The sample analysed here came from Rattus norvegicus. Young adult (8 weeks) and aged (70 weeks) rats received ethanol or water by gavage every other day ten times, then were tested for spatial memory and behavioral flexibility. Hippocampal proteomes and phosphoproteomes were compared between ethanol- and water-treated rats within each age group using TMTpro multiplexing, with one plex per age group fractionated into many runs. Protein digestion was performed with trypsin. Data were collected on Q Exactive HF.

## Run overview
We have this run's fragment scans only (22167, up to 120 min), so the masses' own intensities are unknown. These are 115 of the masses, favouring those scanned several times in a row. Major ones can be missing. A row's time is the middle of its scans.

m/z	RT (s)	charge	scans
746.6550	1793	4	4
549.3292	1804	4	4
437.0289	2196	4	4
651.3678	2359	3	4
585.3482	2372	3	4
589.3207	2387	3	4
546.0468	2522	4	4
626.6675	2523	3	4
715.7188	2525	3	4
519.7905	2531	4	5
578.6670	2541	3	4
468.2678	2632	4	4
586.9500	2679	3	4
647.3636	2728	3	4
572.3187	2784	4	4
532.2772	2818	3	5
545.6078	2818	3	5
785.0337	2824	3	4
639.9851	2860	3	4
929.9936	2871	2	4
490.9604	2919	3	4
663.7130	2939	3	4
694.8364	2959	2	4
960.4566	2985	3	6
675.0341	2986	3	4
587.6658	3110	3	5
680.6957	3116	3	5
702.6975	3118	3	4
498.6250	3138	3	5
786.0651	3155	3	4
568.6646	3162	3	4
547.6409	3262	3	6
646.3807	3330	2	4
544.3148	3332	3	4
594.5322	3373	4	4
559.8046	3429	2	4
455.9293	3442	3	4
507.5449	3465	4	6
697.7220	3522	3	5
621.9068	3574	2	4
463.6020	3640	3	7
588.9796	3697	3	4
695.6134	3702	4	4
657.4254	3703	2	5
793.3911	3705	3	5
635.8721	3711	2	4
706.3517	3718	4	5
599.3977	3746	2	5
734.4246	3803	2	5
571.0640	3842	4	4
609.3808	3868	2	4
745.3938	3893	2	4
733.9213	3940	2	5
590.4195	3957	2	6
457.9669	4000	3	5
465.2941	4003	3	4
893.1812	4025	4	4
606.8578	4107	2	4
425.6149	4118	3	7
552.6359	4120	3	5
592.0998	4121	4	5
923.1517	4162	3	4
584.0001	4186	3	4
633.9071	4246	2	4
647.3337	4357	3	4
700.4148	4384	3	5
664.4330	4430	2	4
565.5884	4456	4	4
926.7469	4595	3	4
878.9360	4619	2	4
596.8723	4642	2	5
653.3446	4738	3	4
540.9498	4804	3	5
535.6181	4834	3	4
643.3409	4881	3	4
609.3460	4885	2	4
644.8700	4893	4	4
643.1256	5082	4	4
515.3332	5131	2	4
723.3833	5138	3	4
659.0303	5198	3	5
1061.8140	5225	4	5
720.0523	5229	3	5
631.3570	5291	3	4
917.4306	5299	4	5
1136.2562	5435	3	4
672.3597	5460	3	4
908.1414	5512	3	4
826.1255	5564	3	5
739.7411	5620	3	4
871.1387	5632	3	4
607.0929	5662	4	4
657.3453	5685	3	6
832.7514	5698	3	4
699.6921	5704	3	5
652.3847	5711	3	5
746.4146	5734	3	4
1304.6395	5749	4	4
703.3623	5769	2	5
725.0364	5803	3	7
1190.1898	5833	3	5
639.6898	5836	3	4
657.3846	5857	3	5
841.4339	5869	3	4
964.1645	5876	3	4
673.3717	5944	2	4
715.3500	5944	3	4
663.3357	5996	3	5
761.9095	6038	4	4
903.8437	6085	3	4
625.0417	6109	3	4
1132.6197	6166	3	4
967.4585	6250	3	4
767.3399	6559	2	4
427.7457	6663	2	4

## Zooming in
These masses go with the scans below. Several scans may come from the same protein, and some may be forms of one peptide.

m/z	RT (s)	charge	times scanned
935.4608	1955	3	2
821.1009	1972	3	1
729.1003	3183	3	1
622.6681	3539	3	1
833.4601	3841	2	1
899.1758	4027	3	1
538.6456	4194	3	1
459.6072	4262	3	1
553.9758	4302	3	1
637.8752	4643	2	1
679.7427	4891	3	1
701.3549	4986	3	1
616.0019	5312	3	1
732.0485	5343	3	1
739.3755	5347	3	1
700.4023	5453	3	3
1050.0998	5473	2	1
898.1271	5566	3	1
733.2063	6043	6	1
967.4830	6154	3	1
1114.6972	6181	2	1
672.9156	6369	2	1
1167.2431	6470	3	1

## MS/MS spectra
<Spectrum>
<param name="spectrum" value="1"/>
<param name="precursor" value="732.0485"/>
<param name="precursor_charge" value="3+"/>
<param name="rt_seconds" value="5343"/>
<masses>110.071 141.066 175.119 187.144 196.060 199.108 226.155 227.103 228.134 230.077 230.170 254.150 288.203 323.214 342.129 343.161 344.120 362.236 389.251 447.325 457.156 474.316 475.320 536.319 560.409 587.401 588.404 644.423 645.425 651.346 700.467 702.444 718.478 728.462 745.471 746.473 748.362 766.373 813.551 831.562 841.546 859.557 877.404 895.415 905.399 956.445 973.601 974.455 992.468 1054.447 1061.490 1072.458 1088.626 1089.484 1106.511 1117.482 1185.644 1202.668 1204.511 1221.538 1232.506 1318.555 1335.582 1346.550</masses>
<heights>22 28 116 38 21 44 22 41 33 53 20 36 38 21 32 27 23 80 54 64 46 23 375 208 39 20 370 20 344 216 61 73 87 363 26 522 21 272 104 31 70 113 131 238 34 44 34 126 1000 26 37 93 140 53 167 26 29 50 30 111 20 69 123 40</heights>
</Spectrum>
Assigned peaks: y1 (175.12), y2 (288.20), y3 (389.25), y4 (536.32), y5 (651.35), y6 (766.37), y7 (895.42), y8 (992.47), y9 (1106.51), y10 (1221.54), y11 (1335.58), b1 (362.24), b2 (475.32), b3 (588.40), b4 (645.43), b5 (746.47), b6 (859.56), b7 (973.60), b8 (1088.63), b9 (1202.67), y6-H2O (748.36), y7-H2O (877.40), y8-H2O (974.46), y9-NH3 (1089.48), y10-NH3 (1204.51), y11-NH3 (1318.56), b5-H2O (728.46), b6-H2O (841.55), b9-NH3 (1185.64), a2 (447.33), a3 (560.41), a5 (718.48), a6 (831.56), int. PE-CO (199.11), int. PE (227.10), int. LN (228.13), int. ND (230.08), int. PED (342.13), int. LND (343.16), int. NDN (344.12), int. PEDD (457.16)
Putative peptide: [+304.2071]-GLLGTLNDNPEDDFTLR
Reliability: confident, 99%
Source protein: Sushi domain containing 2 (Susd2, A0A0G2K0Q8)

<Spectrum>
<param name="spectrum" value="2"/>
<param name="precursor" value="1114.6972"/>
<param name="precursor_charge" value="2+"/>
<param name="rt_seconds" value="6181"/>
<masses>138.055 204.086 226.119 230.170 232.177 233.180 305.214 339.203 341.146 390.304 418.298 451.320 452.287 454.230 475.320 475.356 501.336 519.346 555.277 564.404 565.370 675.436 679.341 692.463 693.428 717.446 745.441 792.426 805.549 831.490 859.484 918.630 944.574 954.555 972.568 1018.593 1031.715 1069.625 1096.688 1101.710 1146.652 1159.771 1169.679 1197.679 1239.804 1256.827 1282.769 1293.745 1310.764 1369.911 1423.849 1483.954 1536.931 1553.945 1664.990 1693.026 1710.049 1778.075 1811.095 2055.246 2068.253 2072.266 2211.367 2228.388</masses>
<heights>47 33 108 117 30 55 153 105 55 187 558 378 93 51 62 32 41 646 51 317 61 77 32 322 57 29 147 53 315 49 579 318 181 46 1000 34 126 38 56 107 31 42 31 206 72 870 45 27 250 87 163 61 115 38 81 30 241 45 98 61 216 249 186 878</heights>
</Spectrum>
Assigned peaks: y1 (451.32), y2 (564.40), y3 (692.46), y4 (805.55), y5 (918.63), y6 (1031.72), y7 (1159.77), y8 (1256.83), y9 (1369.91), y10 (1483.95), y12 (1710.05), y13 (1811.10), b1 (418.30), b2 (519.35), b4 (745.44), b5 (859.48), b6 (972.57), b7 (1069.63), b8 (1197.68), b9 (1310.76), b10 (1423.85), b11 (1536.93), b12 (1664.99), b13 (1778.08), y3-NH3 (675.44), y8-NH3 (1239.80), y12-NH3 (1693.03), b2-H2O (501.34), b6-H2O (954.56), b9-NH3 (1293.75), a1 (390.30), a4 (717.45), a5 (831.49), a6 (944.57), a8 (1169.68), a9 (1282.77), parent (2228.39), int. PQ (226.12), int. LPQ (339.20), int. PEN (341.15), int. LPQI (452.29), int. PENL (454.23), int. PQILL (565.37), int. PENLPQ (679.34), int. PQILLQ (693.43), tag ion (305.21)
Putative peptide: [+304.2071]-ITPENLPQILLQLK[+304.2071]
Reliability: confident, 99%
Source protein: Matrin 3 (Matr3, A0ABK0LRD8)

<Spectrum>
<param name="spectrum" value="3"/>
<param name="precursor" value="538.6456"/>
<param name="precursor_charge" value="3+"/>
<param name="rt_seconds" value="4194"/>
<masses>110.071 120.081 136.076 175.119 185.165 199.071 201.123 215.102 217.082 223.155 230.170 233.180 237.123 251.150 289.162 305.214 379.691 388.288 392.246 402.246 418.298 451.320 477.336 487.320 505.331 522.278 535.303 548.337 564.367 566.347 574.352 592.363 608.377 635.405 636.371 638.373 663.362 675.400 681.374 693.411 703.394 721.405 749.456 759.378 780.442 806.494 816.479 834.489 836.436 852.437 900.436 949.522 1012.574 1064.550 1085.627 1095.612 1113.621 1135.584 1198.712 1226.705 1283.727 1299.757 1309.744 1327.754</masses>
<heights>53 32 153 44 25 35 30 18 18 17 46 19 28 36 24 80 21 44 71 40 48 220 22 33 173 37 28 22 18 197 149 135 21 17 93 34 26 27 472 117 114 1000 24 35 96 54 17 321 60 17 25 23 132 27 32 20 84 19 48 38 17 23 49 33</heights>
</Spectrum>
Assigned peaks: y1 (451.32), y2 (566.35), y3 (681.37), y4 (780.44), b1 (392.25), b2 (505.33), b3 (592.36), b4 (721.41), b5 (834.49), y2-H2O (548.34), y3-H2O (663.36), b2-H2O (487.32), b3-H2O (574.35), b4-H2O (703.39), b5-H2O (816.48), a2 (477.34), a3 (564.37), a4 (693.41), a5 (806.49), int. SE-H2O (199.07), int. LS (201.12), int. VD (215.10), int. SE (217.08), tag ion (305.21)
Putative peptide: [+304.2071]-SLSELVDDK[+304.2071]
Reliability: confident, 99%
Source protein: Pleckstrin and Sec7 domain containing 2 (Psd2, A0ABK0L6K1)

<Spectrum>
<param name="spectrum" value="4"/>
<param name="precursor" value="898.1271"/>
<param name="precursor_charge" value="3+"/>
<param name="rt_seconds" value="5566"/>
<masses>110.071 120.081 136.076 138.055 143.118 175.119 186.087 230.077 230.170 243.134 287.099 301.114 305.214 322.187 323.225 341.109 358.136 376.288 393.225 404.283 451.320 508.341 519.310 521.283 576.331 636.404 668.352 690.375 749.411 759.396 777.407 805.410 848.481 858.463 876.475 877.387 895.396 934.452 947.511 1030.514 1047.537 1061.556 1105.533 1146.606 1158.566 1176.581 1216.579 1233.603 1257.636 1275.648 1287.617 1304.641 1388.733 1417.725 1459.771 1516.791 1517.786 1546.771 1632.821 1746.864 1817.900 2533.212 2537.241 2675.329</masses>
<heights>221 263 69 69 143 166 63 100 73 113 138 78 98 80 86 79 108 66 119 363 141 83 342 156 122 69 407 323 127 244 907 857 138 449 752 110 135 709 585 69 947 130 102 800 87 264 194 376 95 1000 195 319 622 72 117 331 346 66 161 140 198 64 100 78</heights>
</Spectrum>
Assigned peaks: y1 (175.12), y2 (322.19), y3 (393.23), y4 (521.28), y5 (668.35), y6 (805.41), y7 (934.45), y8 (1047.54), y9 (1146.61), y10 (1275.65), y11 (1388.73), y12 (1459.77), y13 (1516.79), b1 (404.28), b2 (519.31), b3 (576.33), b4 (690.38), b5 (777.41), b6 (876.48), b7 (947.51), b8 (1061.56), b9 (1176.58), b10 (1233.60), b11 (1304.64), b12 (1417.73), b13 (1546.77), y8-NH3 (1030.51), y10-H2O (1257.64), b5-H2O (759.40), b6-H2O (858.46), b9-H2O (1158.57), b10-NH3 (1216.58), b11-NH3 (1287.62), a1 (376.29), a5 (749.41), a6 (848.48), int. AN (186.09), int. ND (230.08), int. LE (243.13), int. N[+0.9840]GN (287.10), int. AND (301.11), int. ANDG (358.14), imm H (110.07), imm F (120.08), tag ion (305.21), y13 M+1 (1517.79)
Putative peptide: [+304.2071]-VN[+0.9840]GNSVANDGALEVLEHFQAFR
Reliability: confident, 99%
Source protein: Phosphatidylinositol 3,4,5-trisphosphate-dependent Rac exchanger 1 protein (Prex1, A0A8I6GLR6)

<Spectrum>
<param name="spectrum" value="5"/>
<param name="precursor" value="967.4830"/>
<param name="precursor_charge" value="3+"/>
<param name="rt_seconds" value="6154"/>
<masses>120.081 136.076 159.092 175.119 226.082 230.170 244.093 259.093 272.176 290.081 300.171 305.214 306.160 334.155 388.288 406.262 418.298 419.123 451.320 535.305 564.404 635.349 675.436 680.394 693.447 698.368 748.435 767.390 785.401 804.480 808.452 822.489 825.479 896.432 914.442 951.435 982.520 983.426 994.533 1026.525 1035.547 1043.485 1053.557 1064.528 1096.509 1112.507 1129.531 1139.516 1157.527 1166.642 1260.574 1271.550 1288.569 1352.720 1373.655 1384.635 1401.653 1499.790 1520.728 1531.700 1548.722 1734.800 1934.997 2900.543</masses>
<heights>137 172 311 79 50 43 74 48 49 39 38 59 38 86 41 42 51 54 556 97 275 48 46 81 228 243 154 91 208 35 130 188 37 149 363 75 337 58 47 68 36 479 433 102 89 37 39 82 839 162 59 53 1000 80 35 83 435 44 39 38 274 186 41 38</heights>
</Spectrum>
Assigned peaks: y1 (451.32), y2 (564.40), y3 (693.45), y4 (822.49), y5 (982.52), y6 (1053.56), y7 (1166.64), y8 (1352.72), y9 (1499.79), b1 (406.26), b2 (535.31), b3 (698.37), b4 (785.40), b5 (914.44), b6 (1043.49), b7 (1157.53), b8 (1288.57), b9 (1401.65), b10 (1548.72), b11 (1734.80), y3-H2O (675.44), y4-H2O (804.48), y6-H2O (1035.55), b4-H2O (767.39), b5-H2O (896.43), b7-H2O (1139.52), b8-NH3 (1271.55), b9-NH3 (1384.64), b10-NH3 (1531.70), a7 (1129.53), a8 (1260.57), a9 (1373.66), a10 (1520.73), int. EN-H2O (226.08), int. EN (244.09), int. EE (259.09), int. WL-CO (272.18), int. C[+57.0215]E (290.08), int. WL (300.17), int. FW-CO (306.16), int. FW (334.16), int. C[+57.0215]EE (419.12), imm F (120.08), imm Y (136.08), imm W (159.09), tag ion (305.21)
Putative peptide: [+304.2071]-TEYSEENMLFWLAC[+57.0215]EELK[+304.2071]
Reliability: confident, 99%
Source protein: Regulator of G-protein signaling 19 (Rgs19, O70521)

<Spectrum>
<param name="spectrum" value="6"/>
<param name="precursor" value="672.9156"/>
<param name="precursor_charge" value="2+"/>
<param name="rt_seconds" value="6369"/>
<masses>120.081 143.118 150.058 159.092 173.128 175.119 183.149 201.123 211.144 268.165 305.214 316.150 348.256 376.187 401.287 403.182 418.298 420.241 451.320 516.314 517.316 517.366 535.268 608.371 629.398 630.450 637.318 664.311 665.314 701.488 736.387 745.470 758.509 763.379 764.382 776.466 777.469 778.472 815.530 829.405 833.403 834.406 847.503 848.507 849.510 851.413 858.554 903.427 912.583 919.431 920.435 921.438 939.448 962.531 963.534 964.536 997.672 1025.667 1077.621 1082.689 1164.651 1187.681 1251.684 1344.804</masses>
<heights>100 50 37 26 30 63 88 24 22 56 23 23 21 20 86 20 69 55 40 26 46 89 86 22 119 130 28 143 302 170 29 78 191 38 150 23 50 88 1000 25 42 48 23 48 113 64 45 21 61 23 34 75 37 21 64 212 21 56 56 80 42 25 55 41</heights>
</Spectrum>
Assigned peaks: y1 (150.06), b1 (418.30), b2 (517.37), b3 (630.45), b4 (701.49), b5 (758.51), b6 (815.53), b7 (912.58), b8 (1025.67), b9 (1082.69), a8 (997.67), int. GPL (268.17), tag ion (305.21)
Putative peptide: [+304.2071]-LVLAGGPLGIM
Reliability: confident, 99%
Source protein: Isovaleryl-CoA dehydrogenase, mitochondrial (Ivd, P12007)

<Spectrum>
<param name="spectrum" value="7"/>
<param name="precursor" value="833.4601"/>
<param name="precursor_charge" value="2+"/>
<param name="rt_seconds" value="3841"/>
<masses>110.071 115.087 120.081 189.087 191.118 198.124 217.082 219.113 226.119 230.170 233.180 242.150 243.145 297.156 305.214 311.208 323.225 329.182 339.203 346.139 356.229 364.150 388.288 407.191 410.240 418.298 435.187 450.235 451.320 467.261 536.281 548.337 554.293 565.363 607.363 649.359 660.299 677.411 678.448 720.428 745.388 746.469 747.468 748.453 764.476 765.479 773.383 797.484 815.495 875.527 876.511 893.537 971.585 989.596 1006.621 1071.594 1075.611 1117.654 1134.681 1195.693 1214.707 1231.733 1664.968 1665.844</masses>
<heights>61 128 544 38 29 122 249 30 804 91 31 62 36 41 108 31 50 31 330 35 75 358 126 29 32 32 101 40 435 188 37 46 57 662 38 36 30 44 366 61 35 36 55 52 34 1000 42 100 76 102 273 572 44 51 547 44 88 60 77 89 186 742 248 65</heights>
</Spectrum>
Assigned peaks: y1 (451.32), y2 (565.36), y3 (678.45), y4 (765.48), y5 (893.54), y6 (1006.62), y7 (1134.68), y8 (1231.73), b2 (217.08), b3 (364.15), b4 (435.19), b6 (660.30), b7 (773.38), y2-NH3 (548.34), y4-H2O (747.47), y4-NH3 (748.45), y5-H2O (875.53), y5-NH3 (876.51), y6-NH3 (989.60), y7-NH3 (1117.65), y8-NH3 (1214.71), y8-H2O(2+) (607.36), b3-H2O (346.14), a2 (189.09), a4 (407.19), a7 (745.39), int. FA-CO (191.12), int. PQ-CO (198.12), int. FA (219.11), int. PQ (226.12), int. QL (242.15), int. APQ (297.16), int. LQS (329.18), int. PQL (339.20), int. APQL (410.24), int. PQLQ (467.26), int. PQLQS (554.29), imm F (120.08), tag ion (305.21)
Putative peptide: TDFAPQLQSLNK[+304.2071]
Reliability: confident, 99%
Source protein: Biphenyl hydrolase-like (Serine hydrolase) (Bphl, Q3B8N9)

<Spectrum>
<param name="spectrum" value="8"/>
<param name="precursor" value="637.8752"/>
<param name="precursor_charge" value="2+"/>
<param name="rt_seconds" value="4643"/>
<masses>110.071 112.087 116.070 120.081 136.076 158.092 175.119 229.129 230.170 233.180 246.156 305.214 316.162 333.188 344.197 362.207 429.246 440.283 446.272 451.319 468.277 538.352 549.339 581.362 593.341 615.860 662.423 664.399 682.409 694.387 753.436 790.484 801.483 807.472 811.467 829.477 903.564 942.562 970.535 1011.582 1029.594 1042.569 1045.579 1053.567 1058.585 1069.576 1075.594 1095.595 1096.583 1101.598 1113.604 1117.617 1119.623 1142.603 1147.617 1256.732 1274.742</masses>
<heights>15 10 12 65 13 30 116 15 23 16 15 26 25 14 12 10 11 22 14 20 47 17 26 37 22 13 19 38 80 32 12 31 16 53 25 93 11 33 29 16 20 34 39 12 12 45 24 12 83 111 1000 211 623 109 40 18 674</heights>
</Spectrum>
Assigned peaks: y1 (175.12), y2 (246.16), y3 (333.19), y4 (446.27), y5 (593.34), y6 (694.39), y7 (807.47), b1 (468.28), b2 (581.36), b3 (682.41), b4 (829.48), b5 (942.56), b6 (1029.59), y1-NH3 (158.09), y2-NH3 (229.13), y3-NH3 (316.16), y4-NH3 (429.25), b3-H2O (664.40), b4-H2O (811.47), b6-H2O (1011.58), a1 (440.28), a4 (801.48), parent (1274.74), imm R-NH3 (112.09), imm F (120.08), imm Y (136.08), tag ion (305.21)
Putative peptide: [+304.2071]-YLTFLSAR
Reliability: confident, 99%
Source protein: Choline transporter-like protein 2 (Slc44a2, B4F795)

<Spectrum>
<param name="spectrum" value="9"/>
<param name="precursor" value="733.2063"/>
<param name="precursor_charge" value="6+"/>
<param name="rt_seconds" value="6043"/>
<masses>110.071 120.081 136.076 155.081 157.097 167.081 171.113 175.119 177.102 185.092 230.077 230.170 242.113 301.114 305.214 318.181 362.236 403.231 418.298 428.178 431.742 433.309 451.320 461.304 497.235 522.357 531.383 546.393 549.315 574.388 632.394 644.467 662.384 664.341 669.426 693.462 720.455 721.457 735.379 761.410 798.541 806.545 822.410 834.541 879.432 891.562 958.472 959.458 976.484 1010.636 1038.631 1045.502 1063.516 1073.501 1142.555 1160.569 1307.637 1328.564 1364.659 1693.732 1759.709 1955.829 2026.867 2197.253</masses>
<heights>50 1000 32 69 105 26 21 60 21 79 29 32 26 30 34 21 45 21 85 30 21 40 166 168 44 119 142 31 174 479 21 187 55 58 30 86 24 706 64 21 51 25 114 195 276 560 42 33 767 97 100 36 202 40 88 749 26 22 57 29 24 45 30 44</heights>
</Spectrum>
Assigned peaks: y1 (451.32), y2 (522.36), y3 (669.43), b1 (418.30), b2 (531.38), b3 (644.47), b5 (798.54), y1-H2O (433.31), int. NDA (301.11), int. PGIND (497.24), imm H (110.07), imm F (120.08), imm Y (136.08), tag ion (305.21)
Putative peptide: [+304.2071]-ILIPGINDAVAPVTDEEHELYDHIDFDMEEFAK[+304.2071]
Reliability: possible, 60%
Source protein: Cytosolic non-specific dipeptidase (Cndp2, Q6Q0N1), if the peptide is right

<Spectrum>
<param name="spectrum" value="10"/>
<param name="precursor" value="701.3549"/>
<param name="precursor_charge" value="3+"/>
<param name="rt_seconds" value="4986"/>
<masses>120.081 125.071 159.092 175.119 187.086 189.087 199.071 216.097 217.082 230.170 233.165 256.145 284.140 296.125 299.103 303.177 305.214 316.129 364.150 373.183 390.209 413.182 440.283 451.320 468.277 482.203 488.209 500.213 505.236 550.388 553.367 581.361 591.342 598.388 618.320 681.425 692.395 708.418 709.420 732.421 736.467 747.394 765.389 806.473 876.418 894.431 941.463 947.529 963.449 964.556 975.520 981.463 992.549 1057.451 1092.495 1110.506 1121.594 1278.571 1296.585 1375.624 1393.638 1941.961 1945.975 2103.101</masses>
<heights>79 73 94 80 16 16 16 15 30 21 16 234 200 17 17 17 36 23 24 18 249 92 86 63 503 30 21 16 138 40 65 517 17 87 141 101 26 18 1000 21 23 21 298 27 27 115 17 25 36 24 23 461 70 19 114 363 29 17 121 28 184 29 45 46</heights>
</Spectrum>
Assigned peaks: y1 (175.12), y2 (303.18), y3 (390.21), y4 (505.24), y5 (618.32), y6 (765.39), y7 (894.43), y8 (981.46), y9 (1110.51), y10 (1296.59), y11 (1393.64), b1 (468.28), b2 (581.36), b3 (709.42), b4 (806.47), b5 (992.55), b6 (1121.59), y3-NH3 (373.18), y4-NH3 (488.21), y7-H2O (876.42), y8-H2O (963.45), y9-H2O (1092.50), y10-H2O (1278.57), y11-H2O (1375.62), b3-NH3 (692.40), b5-NH3 (975.52), a1 (440.28), a2 (553.37), a3 (681.43), a5 (964.56), int. ES-CO (189.09), int. ES-H2O (199.07), int. SQ (216.10), int. ES (217.08), int. PW-CO (256.15), int. PW (284.14), int. WE (316.13), int. SEF (364.15), int. PWE (413.18), int. PWES (500.21), imm F (120.08), imm W (159.09), tag ion (305.21)
Putative peptide: [+304.2071]-YIQPWESEFIDSQR
Reliability: confident, 99%
Source protein: Pre-mRNA-processing-splicing factor 8 (Prpf8, G3V6H2)

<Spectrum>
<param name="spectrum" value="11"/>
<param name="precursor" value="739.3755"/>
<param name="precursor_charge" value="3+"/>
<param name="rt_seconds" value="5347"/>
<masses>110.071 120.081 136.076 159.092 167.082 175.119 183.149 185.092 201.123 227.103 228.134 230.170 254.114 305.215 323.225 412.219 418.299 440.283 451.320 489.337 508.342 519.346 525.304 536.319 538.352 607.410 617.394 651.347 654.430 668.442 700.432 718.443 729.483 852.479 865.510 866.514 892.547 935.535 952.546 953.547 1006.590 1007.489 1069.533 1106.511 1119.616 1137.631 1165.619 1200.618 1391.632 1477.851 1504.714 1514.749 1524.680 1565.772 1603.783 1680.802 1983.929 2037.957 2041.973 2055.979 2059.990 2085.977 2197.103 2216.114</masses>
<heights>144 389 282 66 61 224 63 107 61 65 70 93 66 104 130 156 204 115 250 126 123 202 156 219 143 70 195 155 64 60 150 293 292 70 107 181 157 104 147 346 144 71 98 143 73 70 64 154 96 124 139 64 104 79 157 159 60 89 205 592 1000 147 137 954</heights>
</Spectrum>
Assigned peaks: y1 (175.12), y4 (536.32), y5 (651.35), y9 (1106.51), b12 (1565.77), b13 (1680.80), parent (2216.11), imm F (120.08), tag ion (305.22)
Putative peptide: [+304.2071]-GLLGTLNDNPEDDFTLR with a sodium ion in place of a proton (+21.982 Da) (unlocalised)
Reliability: unlikely, 30%
Source protein: Sushi domain containing 2 (Susd2, A0A0G2K0Q8), if the peptide is right

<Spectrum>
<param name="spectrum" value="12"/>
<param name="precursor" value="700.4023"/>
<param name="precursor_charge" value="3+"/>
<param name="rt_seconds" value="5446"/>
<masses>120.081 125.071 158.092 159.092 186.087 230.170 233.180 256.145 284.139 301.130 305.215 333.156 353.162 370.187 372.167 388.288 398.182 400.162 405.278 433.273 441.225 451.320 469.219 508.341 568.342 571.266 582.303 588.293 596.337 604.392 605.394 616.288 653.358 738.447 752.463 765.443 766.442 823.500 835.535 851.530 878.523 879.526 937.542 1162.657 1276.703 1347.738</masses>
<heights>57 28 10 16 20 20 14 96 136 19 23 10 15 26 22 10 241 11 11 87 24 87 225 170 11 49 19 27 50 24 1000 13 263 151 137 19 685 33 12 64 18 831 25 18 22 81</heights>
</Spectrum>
Assigned peaks: y1 (451.32), y2 (508.34), y3 (605.39), y4 (752.46), y5 (823.50), y6 (937.54), b1 (433.27), b2 (596.34), b3 (653.36), b4 (766.44), b5 (879.53), b7 (1162.66), b8 (1276.70), b9 (1347.74), a1 (405.28), a2 (568.34), a4 (738.45), a5 (851.53), int. NA-CO (158.09), int. NA (186.09), int. PW-CO (256.15), int. PW (284.14), int. WN (301.13), int. NAF (333.16), int. WNA (372.17), int. PWN (398.18), int. PWNA (469.22), int. PWNAF (616.29), imm F (120.08), imm W (159.09), tag ion (305.22)
Putative peptide: [+304.2071]-QYGIIPWNAFPGK[+304.2071]
Reliability: confident, 99%
Source protein: Glycoprotein m6b (Gpm6b, A0A0G2JZB8)

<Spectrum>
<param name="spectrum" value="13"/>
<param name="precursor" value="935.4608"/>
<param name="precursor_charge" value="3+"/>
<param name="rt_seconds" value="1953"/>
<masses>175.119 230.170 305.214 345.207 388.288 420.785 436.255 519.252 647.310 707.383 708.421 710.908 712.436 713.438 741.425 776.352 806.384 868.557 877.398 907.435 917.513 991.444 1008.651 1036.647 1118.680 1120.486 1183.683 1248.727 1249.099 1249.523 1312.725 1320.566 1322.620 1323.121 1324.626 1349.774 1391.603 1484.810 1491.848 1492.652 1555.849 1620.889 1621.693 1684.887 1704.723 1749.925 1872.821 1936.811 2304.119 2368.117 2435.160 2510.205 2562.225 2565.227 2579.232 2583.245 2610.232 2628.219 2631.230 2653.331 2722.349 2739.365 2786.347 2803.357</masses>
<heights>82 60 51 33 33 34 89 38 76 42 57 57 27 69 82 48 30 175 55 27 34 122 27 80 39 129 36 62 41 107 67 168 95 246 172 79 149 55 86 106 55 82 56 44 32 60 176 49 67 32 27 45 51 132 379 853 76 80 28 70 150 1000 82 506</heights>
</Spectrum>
Assigned peaks: y1 (175.12), y4 (519.25), y5 (647.31), y6 (776.35), y7 (877.40), y8 (991.44), y9 (1120.49), y10 (1249.52), y11 (1320.57), y12 (1391.60), y13 (1492.65), y14 (1621.69), y17 (1936.81), b1 (436.26), b2 (868.56), b4 (1036.65), b5 (1183.68), b6 (1312.73), b7(2+) (707.38), b8 (1484.81), b9 (1555.85), b10 (1684.89), y15-CH4SO (1704.72), y17-CH4SO (1872.82), b6-CH4SO (1248.73), b7-CH4SO (1349.77), b9-CH4SO (1491.85), b10-CH4SO (1620.89), b11-CH4SO (1749.93), a4 (1008.65), tag ion (305.21)
Putative peptide: [+304.2071]-MK[+304.2071]PAM[+15.9949]ETAAEENTEQSQER
Reliability: confident, 99%
Source protein: Glycoprotein m6b (Gpm6b, A0A0G2JZB8)

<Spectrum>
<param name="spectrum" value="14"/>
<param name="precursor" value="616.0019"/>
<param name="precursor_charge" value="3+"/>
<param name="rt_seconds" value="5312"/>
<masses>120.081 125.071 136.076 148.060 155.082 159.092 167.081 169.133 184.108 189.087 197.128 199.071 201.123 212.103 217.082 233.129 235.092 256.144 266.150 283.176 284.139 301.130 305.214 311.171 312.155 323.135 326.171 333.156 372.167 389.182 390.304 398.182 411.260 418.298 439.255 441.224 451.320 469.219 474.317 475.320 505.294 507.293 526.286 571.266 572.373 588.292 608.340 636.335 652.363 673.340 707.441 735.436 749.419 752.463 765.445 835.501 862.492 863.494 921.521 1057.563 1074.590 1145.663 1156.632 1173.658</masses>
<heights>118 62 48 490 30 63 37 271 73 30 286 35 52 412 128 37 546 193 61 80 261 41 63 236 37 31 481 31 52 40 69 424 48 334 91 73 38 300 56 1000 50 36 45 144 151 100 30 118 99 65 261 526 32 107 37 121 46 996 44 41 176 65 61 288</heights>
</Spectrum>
Assigned peaks: y1 (148.06), y2 (235.09), y6 (673.34), b1 (418.30), b2 (475.32), b3 (572.37), b4 (735.44), b5 (863.49), b7 (1074.59), b8 (1173.66), y2-H2O (217.08), b7-NH3 (1057.56), b8-NH3 (1156.63), a1 (390.30), a4 (707.44), a5 (835.50), a8 (1145.66), int. GP (155.08), int. VP-CO (169.13), int. PN-CO (184.11), int. VP (197.13), int. IS (201.12), int. PN (212.10), int. PNV (311.17), int. PVE (326.17), int. PYQ (389.18), int. PVEI (439.26), int. PNVPV (507.29), int. PVEIS (526.29), int. PNVPVE (636.34), imm Y (136.08), tag ion (305.21)
Putative peptide: [+304.2071]-IGPYQPNVPVEISE
Reliability: confident, 99%
Source protein: Matrin 3 (Matr3, A0ABK0LRD8)

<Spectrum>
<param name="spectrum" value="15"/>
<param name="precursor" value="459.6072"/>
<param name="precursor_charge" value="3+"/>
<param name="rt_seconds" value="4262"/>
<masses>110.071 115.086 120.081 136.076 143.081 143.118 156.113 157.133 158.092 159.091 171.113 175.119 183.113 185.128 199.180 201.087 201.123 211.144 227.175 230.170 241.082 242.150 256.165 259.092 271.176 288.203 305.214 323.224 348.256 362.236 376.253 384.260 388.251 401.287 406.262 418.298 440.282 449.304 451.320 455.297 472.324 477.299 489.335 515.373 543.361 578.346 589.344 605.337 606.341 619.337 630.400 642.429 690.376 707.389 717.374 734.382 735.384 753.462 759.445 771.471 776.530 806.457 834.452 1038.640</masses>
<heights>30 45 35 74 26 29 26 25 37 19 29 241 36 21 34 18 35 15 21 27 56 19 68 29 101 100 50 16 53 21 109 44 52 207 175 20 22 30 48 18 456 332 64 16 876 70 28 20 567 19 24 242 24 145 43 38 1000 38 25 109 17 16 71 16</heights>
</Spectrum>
Assigned peaks: y1 (175.12), y2 (288.20), y3 (401.29), y4 (472.32), y5 (543.36), y6 (642.43), y7 (771.47), b1 (406.26), b2 (477.30), b3 (606.34), b4 (735.38), b5 (834.45), y1-NH3 (158.09), y2-NH3 (271.18), y3-NH3 (384.26), y4-NH3 (455.30), y7-H2O (753.46), b4-H2O (717.37), a2 (449.30), a3 (578.35), a4 (707.39), a5 (806.46), int. AA-CO (115.09), int. AA (143.08), int. VA-CO (143.12), int. AL-CO (157.13), int. VA (171.11), int. AL (185.13), int. LI-CO (199.18), int. AE (201.09), int. LI (227.18), int. EE-H2O (241.08), int. VAA (242.15), int. AAL (256.17), int. EE (259.09), tag ion (305.21)
Putative peptide: [+304.2071]-TAEEVAALIR
Reliability: confident, 99%
Source protein: Pre-mRNA-processing-splicing factor 8 (Prpf8, G3V6H2)

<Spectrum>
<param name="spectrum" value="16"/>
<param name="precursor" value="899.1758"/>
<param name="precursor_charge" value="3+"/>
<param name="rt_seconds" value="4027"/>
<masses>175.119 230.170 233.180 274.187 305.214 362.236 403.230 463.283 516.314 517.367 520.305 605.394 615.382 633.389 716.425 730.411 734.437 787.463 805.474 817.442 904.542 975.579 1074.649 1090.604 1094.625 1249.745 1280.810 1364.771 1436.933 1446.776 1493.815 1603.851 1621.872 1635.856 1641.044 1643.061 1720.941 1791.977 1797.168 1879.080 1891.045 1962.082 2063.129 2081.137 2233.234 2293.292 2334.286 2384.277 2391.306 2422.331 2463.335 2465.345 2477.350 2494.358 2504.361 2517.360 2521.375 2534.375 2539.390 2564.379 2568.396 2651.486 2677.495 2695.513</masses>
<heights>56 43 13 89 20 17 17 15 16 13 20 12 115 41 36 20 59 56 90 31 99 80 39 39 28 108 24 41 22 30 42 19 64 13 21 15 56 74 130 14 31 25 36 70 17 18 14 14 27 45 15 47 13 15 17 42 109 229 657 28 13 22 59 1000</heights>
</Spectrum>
Assigned peaks: y1 (175.12), y2 (274.19), y3 (403.23), y4 (516.31), y5 (615.38), y6 (730.41), y7 (817.44), y8 (1249.75), y9 (1364.77), y10 (1493.82), y11 (1621.87), y12 (1720.94), y13 (1791.98), y14 (1891.05), y15 (1962.08), y16 (2063.13), y18 (2233.23), y19 (2334.29), b1 (362.24), b2 (463.28), b3 (520.31), b4 (633.39), b5 (734.44), b6 (805.47), b7 (904.54), b8 (975.58), b9 (1074.65), b12 (1446.78), b13 (1879.08), b15 (2081.14), b16(2+) (1090.60), b17 (2293.29), b18 (2422.33), y11-H2O (1603.85), b5-H2O (716.43), b6-H2O (787.46), b19-NH3 (2504.36), a4 (605.39), parent (2695.51), tag ion (305.21)
Putative peptide: [+304.2071]-GTGLTAVAVQEDK[+304.2071]SDVIEVR
Reliability: confident, 99%
Source protein: Sushi domain containing 2 (Susd2, A0A0G2K0Q8)

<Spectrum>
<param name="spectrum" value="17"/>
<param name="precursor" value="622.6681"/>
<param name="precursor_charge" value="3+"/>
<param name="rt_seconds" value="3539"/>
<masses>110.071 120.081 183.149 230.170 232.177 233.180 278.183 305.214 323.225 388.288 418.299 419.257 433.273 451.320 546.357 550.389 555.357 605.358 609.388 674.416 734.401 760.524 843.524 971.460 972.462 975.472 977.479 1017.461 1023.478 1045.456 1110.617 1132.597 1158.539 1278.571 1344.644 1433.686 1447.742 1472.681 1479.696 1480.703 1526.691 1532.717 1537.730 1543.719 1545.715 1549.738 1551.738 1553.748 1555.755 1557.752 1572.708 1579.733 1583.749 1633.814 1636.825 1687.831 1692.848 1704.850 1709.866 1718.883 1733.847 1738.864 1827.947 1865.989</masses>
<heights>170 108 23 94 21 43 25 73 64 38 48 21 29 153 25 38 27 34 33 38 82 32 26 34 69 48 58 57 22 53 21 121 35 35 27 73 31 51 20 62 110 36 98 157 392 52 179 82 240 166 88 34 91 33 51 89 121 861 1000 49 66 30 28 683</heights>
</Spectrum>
Assigned peaks: none
Putative peptide: no confident match

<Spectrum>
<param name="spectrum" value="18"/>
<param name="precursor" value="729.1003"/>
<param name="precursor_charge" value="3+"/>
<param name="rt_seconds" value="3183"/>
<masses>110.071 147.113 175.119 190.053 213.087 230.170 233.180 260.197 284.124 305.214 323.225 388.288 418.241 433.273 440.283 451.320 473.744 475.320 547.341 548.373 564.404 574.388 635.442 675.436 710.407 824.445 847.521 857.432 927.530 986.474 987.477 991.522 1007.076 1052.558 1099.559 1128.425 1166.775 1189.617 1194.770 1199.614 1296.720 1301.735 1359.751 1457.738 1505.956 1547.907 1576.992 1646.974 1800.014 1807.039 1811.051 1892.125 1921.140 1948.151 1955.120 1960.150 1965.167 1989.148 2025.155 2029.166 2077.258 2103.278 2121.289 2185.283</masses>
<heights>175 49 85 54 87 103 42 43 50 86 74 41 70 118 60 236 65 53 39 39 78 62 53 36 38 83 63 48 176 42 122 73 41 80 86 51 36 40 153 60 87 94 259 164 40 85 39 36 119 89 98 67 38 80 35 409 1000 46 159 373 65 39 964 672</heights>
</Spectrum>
Assigned peaks: y1 (175.12), y9 (991.52), b2 (475.32), b3 (574.39), b4 (675.44), b6 (1194.77), b9 (1505.96), b10 (1576.99), y9-CH4SO (927.53), y12-CH4SO (1547.91), y13-CH4SO (1646.97), a6 (1166.78), parent (2185.28), tag ion (305.21)
Putative peptide: [+304.2071]-GLVTSK[+304.2071]PTLATM[+15.9949]SVR
Reliability: probable, 90%
Source protein: Nischarin (Nisch, Q4G017)

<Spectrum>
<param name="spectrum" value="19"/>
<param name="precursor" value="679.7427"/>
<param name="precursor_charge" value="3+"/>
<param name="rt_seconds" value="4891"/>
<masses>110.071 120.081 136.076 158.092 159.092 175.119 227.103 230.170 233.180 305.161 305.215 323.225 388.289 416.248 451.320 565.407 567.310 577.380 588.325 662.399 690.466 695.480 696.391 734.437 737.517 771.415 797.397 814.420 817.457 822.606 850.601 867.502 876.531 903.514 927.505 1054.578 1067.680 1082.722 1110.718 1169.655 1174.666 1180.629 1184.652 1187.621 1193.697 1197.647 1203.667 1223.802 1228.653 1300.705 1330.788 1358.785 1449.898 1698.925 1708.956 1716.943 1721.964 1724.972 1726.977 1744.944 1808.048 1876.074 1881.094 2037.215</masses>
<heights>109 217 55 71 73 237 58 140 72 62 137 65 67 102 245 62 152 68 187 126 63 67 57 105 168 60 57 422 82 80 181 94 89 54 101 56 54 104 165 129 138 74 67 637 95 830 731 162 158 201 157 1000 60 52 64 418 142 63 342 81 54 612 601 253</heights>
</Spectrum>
Assigned peaks: y1 (175.12), y5 (588.33), y7 (814.42), y8 (927.51), y10 (1187.62), y11 (1300.71), b1 (737.52), b2 (850.60), b4 (1110.72), b5 (1223.80), b7 (1449.90), y1-NH3 (158.09), y7-NH3 (797.40), a2 (822.61), a4 (1082.72), parent (2037.22), imm Y (136.08), imm W (159.09), tag ion (305.22)
Putative peptide: [+304.2071]-K[+304.2071]LPYLPELGWGR
Reliability: confident, 99%
Source protein: Chloride channel protein 2 (Clcn2, P35525)

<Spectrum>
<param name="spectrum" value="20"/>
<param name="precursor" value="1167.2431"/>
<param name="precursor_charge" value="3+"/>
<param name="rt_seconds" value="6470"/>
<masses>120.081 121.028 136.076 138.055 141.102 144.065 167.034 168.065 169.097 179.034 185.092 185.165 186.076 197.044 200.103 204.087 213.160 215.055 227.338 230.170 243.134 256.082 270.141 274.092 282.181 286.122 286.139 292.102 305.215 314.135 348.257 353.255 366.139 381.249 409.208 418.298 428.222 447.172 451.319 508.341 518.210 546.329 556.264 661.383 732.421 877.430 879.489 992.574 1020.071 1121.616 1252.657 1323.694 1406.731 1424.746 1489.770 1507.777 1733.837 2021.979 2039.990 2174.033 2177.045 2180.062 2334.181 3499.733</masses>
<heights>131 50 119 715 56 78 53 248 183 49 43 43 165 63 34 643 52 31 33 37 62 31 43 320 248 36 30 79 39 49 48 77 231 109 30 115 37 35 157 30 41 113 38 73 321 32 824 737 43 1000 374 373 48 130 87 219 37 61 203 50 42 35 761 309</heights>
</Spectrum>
Assigned peaks: y5 (546.33), y20 (2177.05), b1 (418.30), b3 (661.38), b4 (732.42), b5 (879.49), b6 (992.57), b7 (1121.62), b8 (1252.66), b9 (1323.69), b10 (1424.75), b16 (2039.99), b10-H2O (1406.73), b11-H2O (1507.78), b16-H2O (2021.98), parent (3499.73), int. PA-CO (141.10), int. PA (169.10), int. LV-CO (185.17), int. AQ (200.10), int. LV (213.16), int. IE (243.13), int. PAL (282.18), int. AVD (286.14), int. PALV (381.25), int. TTED (447.17), imm F (120.08), imm Y (136.08), tag ion (305.22)
Putative peptide: [+304.2071]-INEAFIEMATTEDAQAAVDYYTTTPALVF
Reliability: probable, 90%
Source protein: Matrin 3 (Matr3, A0ABK0LRD8)

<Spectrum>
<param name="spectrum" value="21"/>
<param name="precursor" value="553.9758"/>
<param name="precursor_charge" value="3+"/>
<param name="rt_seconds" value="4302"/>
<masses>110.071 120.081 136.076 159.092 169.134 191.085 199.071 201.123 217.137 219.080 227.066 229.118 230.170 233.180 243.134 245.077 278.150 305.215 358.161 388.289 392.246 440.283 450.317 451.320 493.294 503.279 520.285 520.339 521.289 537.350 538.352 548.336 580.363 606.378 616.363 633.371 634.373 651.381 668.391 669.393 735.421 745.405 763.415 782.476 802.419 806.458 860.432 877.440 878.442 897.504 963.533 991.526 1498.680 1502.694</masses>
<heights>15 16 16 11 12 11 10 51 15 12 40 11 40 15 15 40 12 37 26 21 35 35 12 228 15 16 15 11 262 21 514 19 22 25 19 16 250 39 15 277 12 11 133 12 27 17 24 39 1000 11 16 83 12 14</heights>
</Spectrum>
Assigned peaks: y1 (451.32), y2 (538.35), y3 (669.39), y4 (782.48), y5 (897.50), b1 (392.25), b2 (521.29), b3 (634.37), b4 (763.42), b5 (878.44), b6 (991.53), y2-H2O (520.34), y3-H2O (651.38), b2-H2O (503.28), b3-H2O (616.36), b4-H2O (745.41), b5-H2O (860.43), a2 (493.29), a3 (606.38), a4 (735.42), a6 (963.53), int. MS-CO (191.09), int. DI-CO (201.12), int. MS (219.08), int. ED-H2O (227.07), int. DI (229.12), int. EL (243.13), int. ED (245.08), int. LED (358.16), tag ion (305.22)
Putative peptide: [+304.2071]-SELEDIMSK[+304.2071]
Reliability: confident, 99%
Source protein: Phosphatidylinositol 3,4,5-trisphosphate-dependent Rac exchanger 1 protein (Prex1, A0A8I6GLR6)

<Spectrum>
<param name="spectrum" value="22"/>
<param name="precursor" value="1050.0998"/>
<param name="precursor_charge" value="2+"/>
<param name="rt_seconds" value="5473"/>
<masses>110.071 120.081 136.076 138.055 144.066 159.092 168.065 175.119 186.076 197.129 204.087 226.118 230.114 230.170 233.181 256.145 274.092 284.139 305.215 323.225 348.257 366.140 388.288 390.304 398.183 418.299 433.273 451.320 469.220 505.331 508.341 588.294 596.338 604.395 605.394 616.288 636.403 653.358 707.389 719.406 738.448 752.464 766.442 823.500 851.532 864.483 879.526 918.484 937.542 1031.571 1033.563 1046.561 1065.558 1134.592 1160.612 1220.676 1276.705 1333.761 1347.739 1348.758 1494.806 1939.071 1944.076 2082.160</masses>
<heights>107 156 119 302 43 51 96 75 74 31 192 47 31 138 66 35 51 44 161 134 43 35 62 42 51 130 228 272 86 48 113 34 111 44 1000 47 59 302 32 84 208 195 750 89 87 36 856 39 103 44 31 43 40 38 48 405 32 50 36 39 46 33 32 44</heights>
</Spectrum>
The same neutral mass as scan 12, in a different charge state and at about the same time. Shared peaks include that scan's b8, b9, y1, y2, y3, y4, y5 and y6.
Assigned peaks: y1 (451.32), y2 (508.34), y3 (605.39), y4 (752.46), y5 (823.50), y6 (937.54), y8 (1220.68), y9 (1333.76), b1 (433.27), b2 (596.34), b3 (653.36), b4 (766.44), b5 (879.53), b8 (1276.71), b9 (1347.74), b10 (1494.81), a4 (738.45), a5 (851.53), int. PW-CO (256.15), int. PW (284.14), int. PWN (398.18), int. PWNA (469.22), int. PWNAF (616.29), imm F (120.08), imm Y (136.08), imm W (159.09), tag ion (305.22)
Putative peptide: [+304.2071]-QYGIIPWNAFPGK[+304.2071]
Reliability: confident, 99%
Source protein: Glycoprotein m6b (Gpm6b, A0A0G2JZB8)

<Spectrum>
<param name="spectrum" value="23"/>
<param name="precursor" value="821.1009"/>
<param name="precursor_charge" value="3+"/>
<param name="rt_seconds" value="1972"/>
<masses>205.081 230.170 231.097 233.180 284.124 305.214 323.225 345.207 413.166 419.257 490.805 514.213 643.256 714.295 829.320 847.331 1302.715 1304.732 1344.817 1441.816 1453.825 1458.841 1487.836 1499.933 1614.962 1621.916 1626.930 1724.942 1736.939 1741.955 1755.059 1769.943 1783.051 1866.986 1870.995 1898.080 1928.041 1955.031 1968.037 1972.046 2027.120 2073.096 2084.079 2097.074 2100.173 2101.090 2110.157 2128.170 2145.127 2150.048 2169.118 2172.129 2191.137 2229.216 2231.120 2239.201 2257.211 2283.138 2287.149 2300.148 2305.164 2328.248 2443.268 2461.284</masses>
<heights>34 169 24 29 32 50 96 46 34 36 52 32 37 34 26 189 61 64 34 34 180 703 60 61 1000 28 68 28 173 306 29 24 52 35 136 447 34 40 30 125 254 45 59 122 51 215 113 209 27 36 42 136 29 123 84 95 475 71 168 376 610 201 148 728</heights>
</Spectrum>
Assigned peaks: y2 (205.08), y8 (847.33), b1 (419.26), b3(2+) (490.81), b5 (1499.93), b6 (1614.96), b8 (1783.05), b9 (1898.08), b10 (2027.12), b11 (2128.17), b12 (2257.21), b13 (2328.25), y8-H2O (829.32), b11-H2O (2110.16), b12-H2O (2239.20), a8 (1755.06), a11 (2100.17), a12 (2229.22), parent (2461.28), int. DPA (284.12), int. PADE (413.17), int. PADET (514.21), int. PADETE (643.26), tag ion (305.21)
Putative peptide: [+304.2071]-NK[+304.2071]ESK[+304.2071]DPADETEAD
Reliability: confident, 99%
Source protein: Stathmin (Stmn1, P13668)

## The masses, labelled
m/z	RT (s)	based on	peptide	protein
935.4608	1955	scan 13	[+304.2071]-MK[+304.2071]PAM[+15.9949]ETAAEENTEQSQER	Gpm6b
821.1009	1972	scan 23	[+304.2071]-NK[+304.2071]ESK[+304.2071]DPADETEAD	Stmn1
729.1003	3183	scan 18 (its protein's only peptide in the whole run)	[+304.2071]-GLVTSK[+304.2071]PTLATM[+15.9949]SVR	Nisch (rests on one peptide)
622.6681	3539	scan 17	not assigned	-
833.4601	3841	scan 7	TDFAPQLQSLNK[+304.2071]	Bphl
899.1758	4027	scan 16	[+304.2071]-GTGLTAVAVQEDK[+304.2071]SDVIEVR	Susd2
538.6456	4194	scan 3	[+304.2071]-SLSELVDDK[+304.2071]	Psd2
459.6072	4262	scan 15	[+304.2071]-TAEEVAALIR	Prpf8
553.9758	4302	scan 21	[+304.2071]-SELEDIMSK[+304.2071]	Prex1
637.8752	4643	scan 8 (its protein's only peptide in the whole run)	[+304.2071]-YLTFLSAR	Slc44a2 (rests on one peptide)
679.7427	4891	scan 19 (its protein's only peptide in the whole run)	[+304.2071]-K[+304.2071]LPYLPELGWGR	Clcn2 (rests on one peptide)
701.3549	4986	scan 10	[+304.2071]-YIQPWESEFIDSQR	Prpf8
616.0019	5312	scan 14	[+304.2071]-IGPYQPNVPVEISE	Matr3
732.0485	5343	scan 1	[+304.2071]-GLLGTLNDNPEDDFTLR	Susd2
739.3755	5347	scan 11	[+304.2071]-GLLGTLNDNPEDDFTLR and a sodium ion in place of a proton (+21.982 Da), position not fixed by the fragments (only a guess)	Susd2, if the peptide is right
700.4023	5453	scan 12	[+304.2071]-QYGIIPWNAFPGK[+304.2071]	Gpm6b
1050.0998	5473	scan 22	[+304.2071]-QYGIIPWNAFPGK[+304.2071]	Gpm6b
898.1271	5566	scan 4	[+304.2071]-VN[+0.9840]GNSVANDGALEVLEHFQAFR	Prex1
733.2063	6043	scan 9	[+304.2071]-ILIPGINDAVAPVTDEEHELYDHIDFDMEEFAK[+304.2071] (uncertain)	Cndp2, if the peptide is right
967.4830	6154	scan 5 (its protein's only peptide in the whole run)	[+304.2071]-TEYSEENMLFWLAC[+57.0215]EELK[+304.2071]	Rgs19 (rests on one peptide)
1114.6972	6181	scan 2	[+304.2071]-ITPENLPQILLQLK[+304.2071]	Matr3
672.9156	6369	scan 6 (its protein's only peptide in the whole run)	[+304.2071]-LVLAGGPLGIM	Ivd (rests on one peptide)
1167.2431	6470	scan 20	[+304.2071]-INEAFIEMATTEDAQAAVDYYTTTPALVF	Matr3

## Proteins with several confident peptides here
- Scans 1 and 16: 2 peptides of Sushi domain containing 2 (Susd2, A0A0G2K0Q8). These scans cover residues 502-521 and 596-612 of its 825 residues. Scan 11 may belong here too.
- Scans 2, 14 and 20: 3 peptides of Matrin 3 (Matr3, A0ABK0LRD8). These scans cover residues 133-146, 434-462 and 779-792 of its 792 residues.
- Scans 4 and 21: 2 peptides of Phosphatidylinositol 3,4,5-trisphosphate-dependent Rac exchanger 1 protein (Prex1, A0A8I6GLR6). These scans cover residues 500-508 and 749-770 of its 1646 residues.
- Scans 10 and 15: 2 peptides of Pre-mRNA-processing-splicing factor 8 (Prpf8, G3V6H2). These scans cover residues 1371-1384 and 1841-1850 of its 2335 residues.
- Scans 12, 13 and 22: 2 peptides of Glycoprotein m6b (Gpm6b, A0A0G2JZB8). These scans cover residues 1-19 and 231-243 of its 328 residues.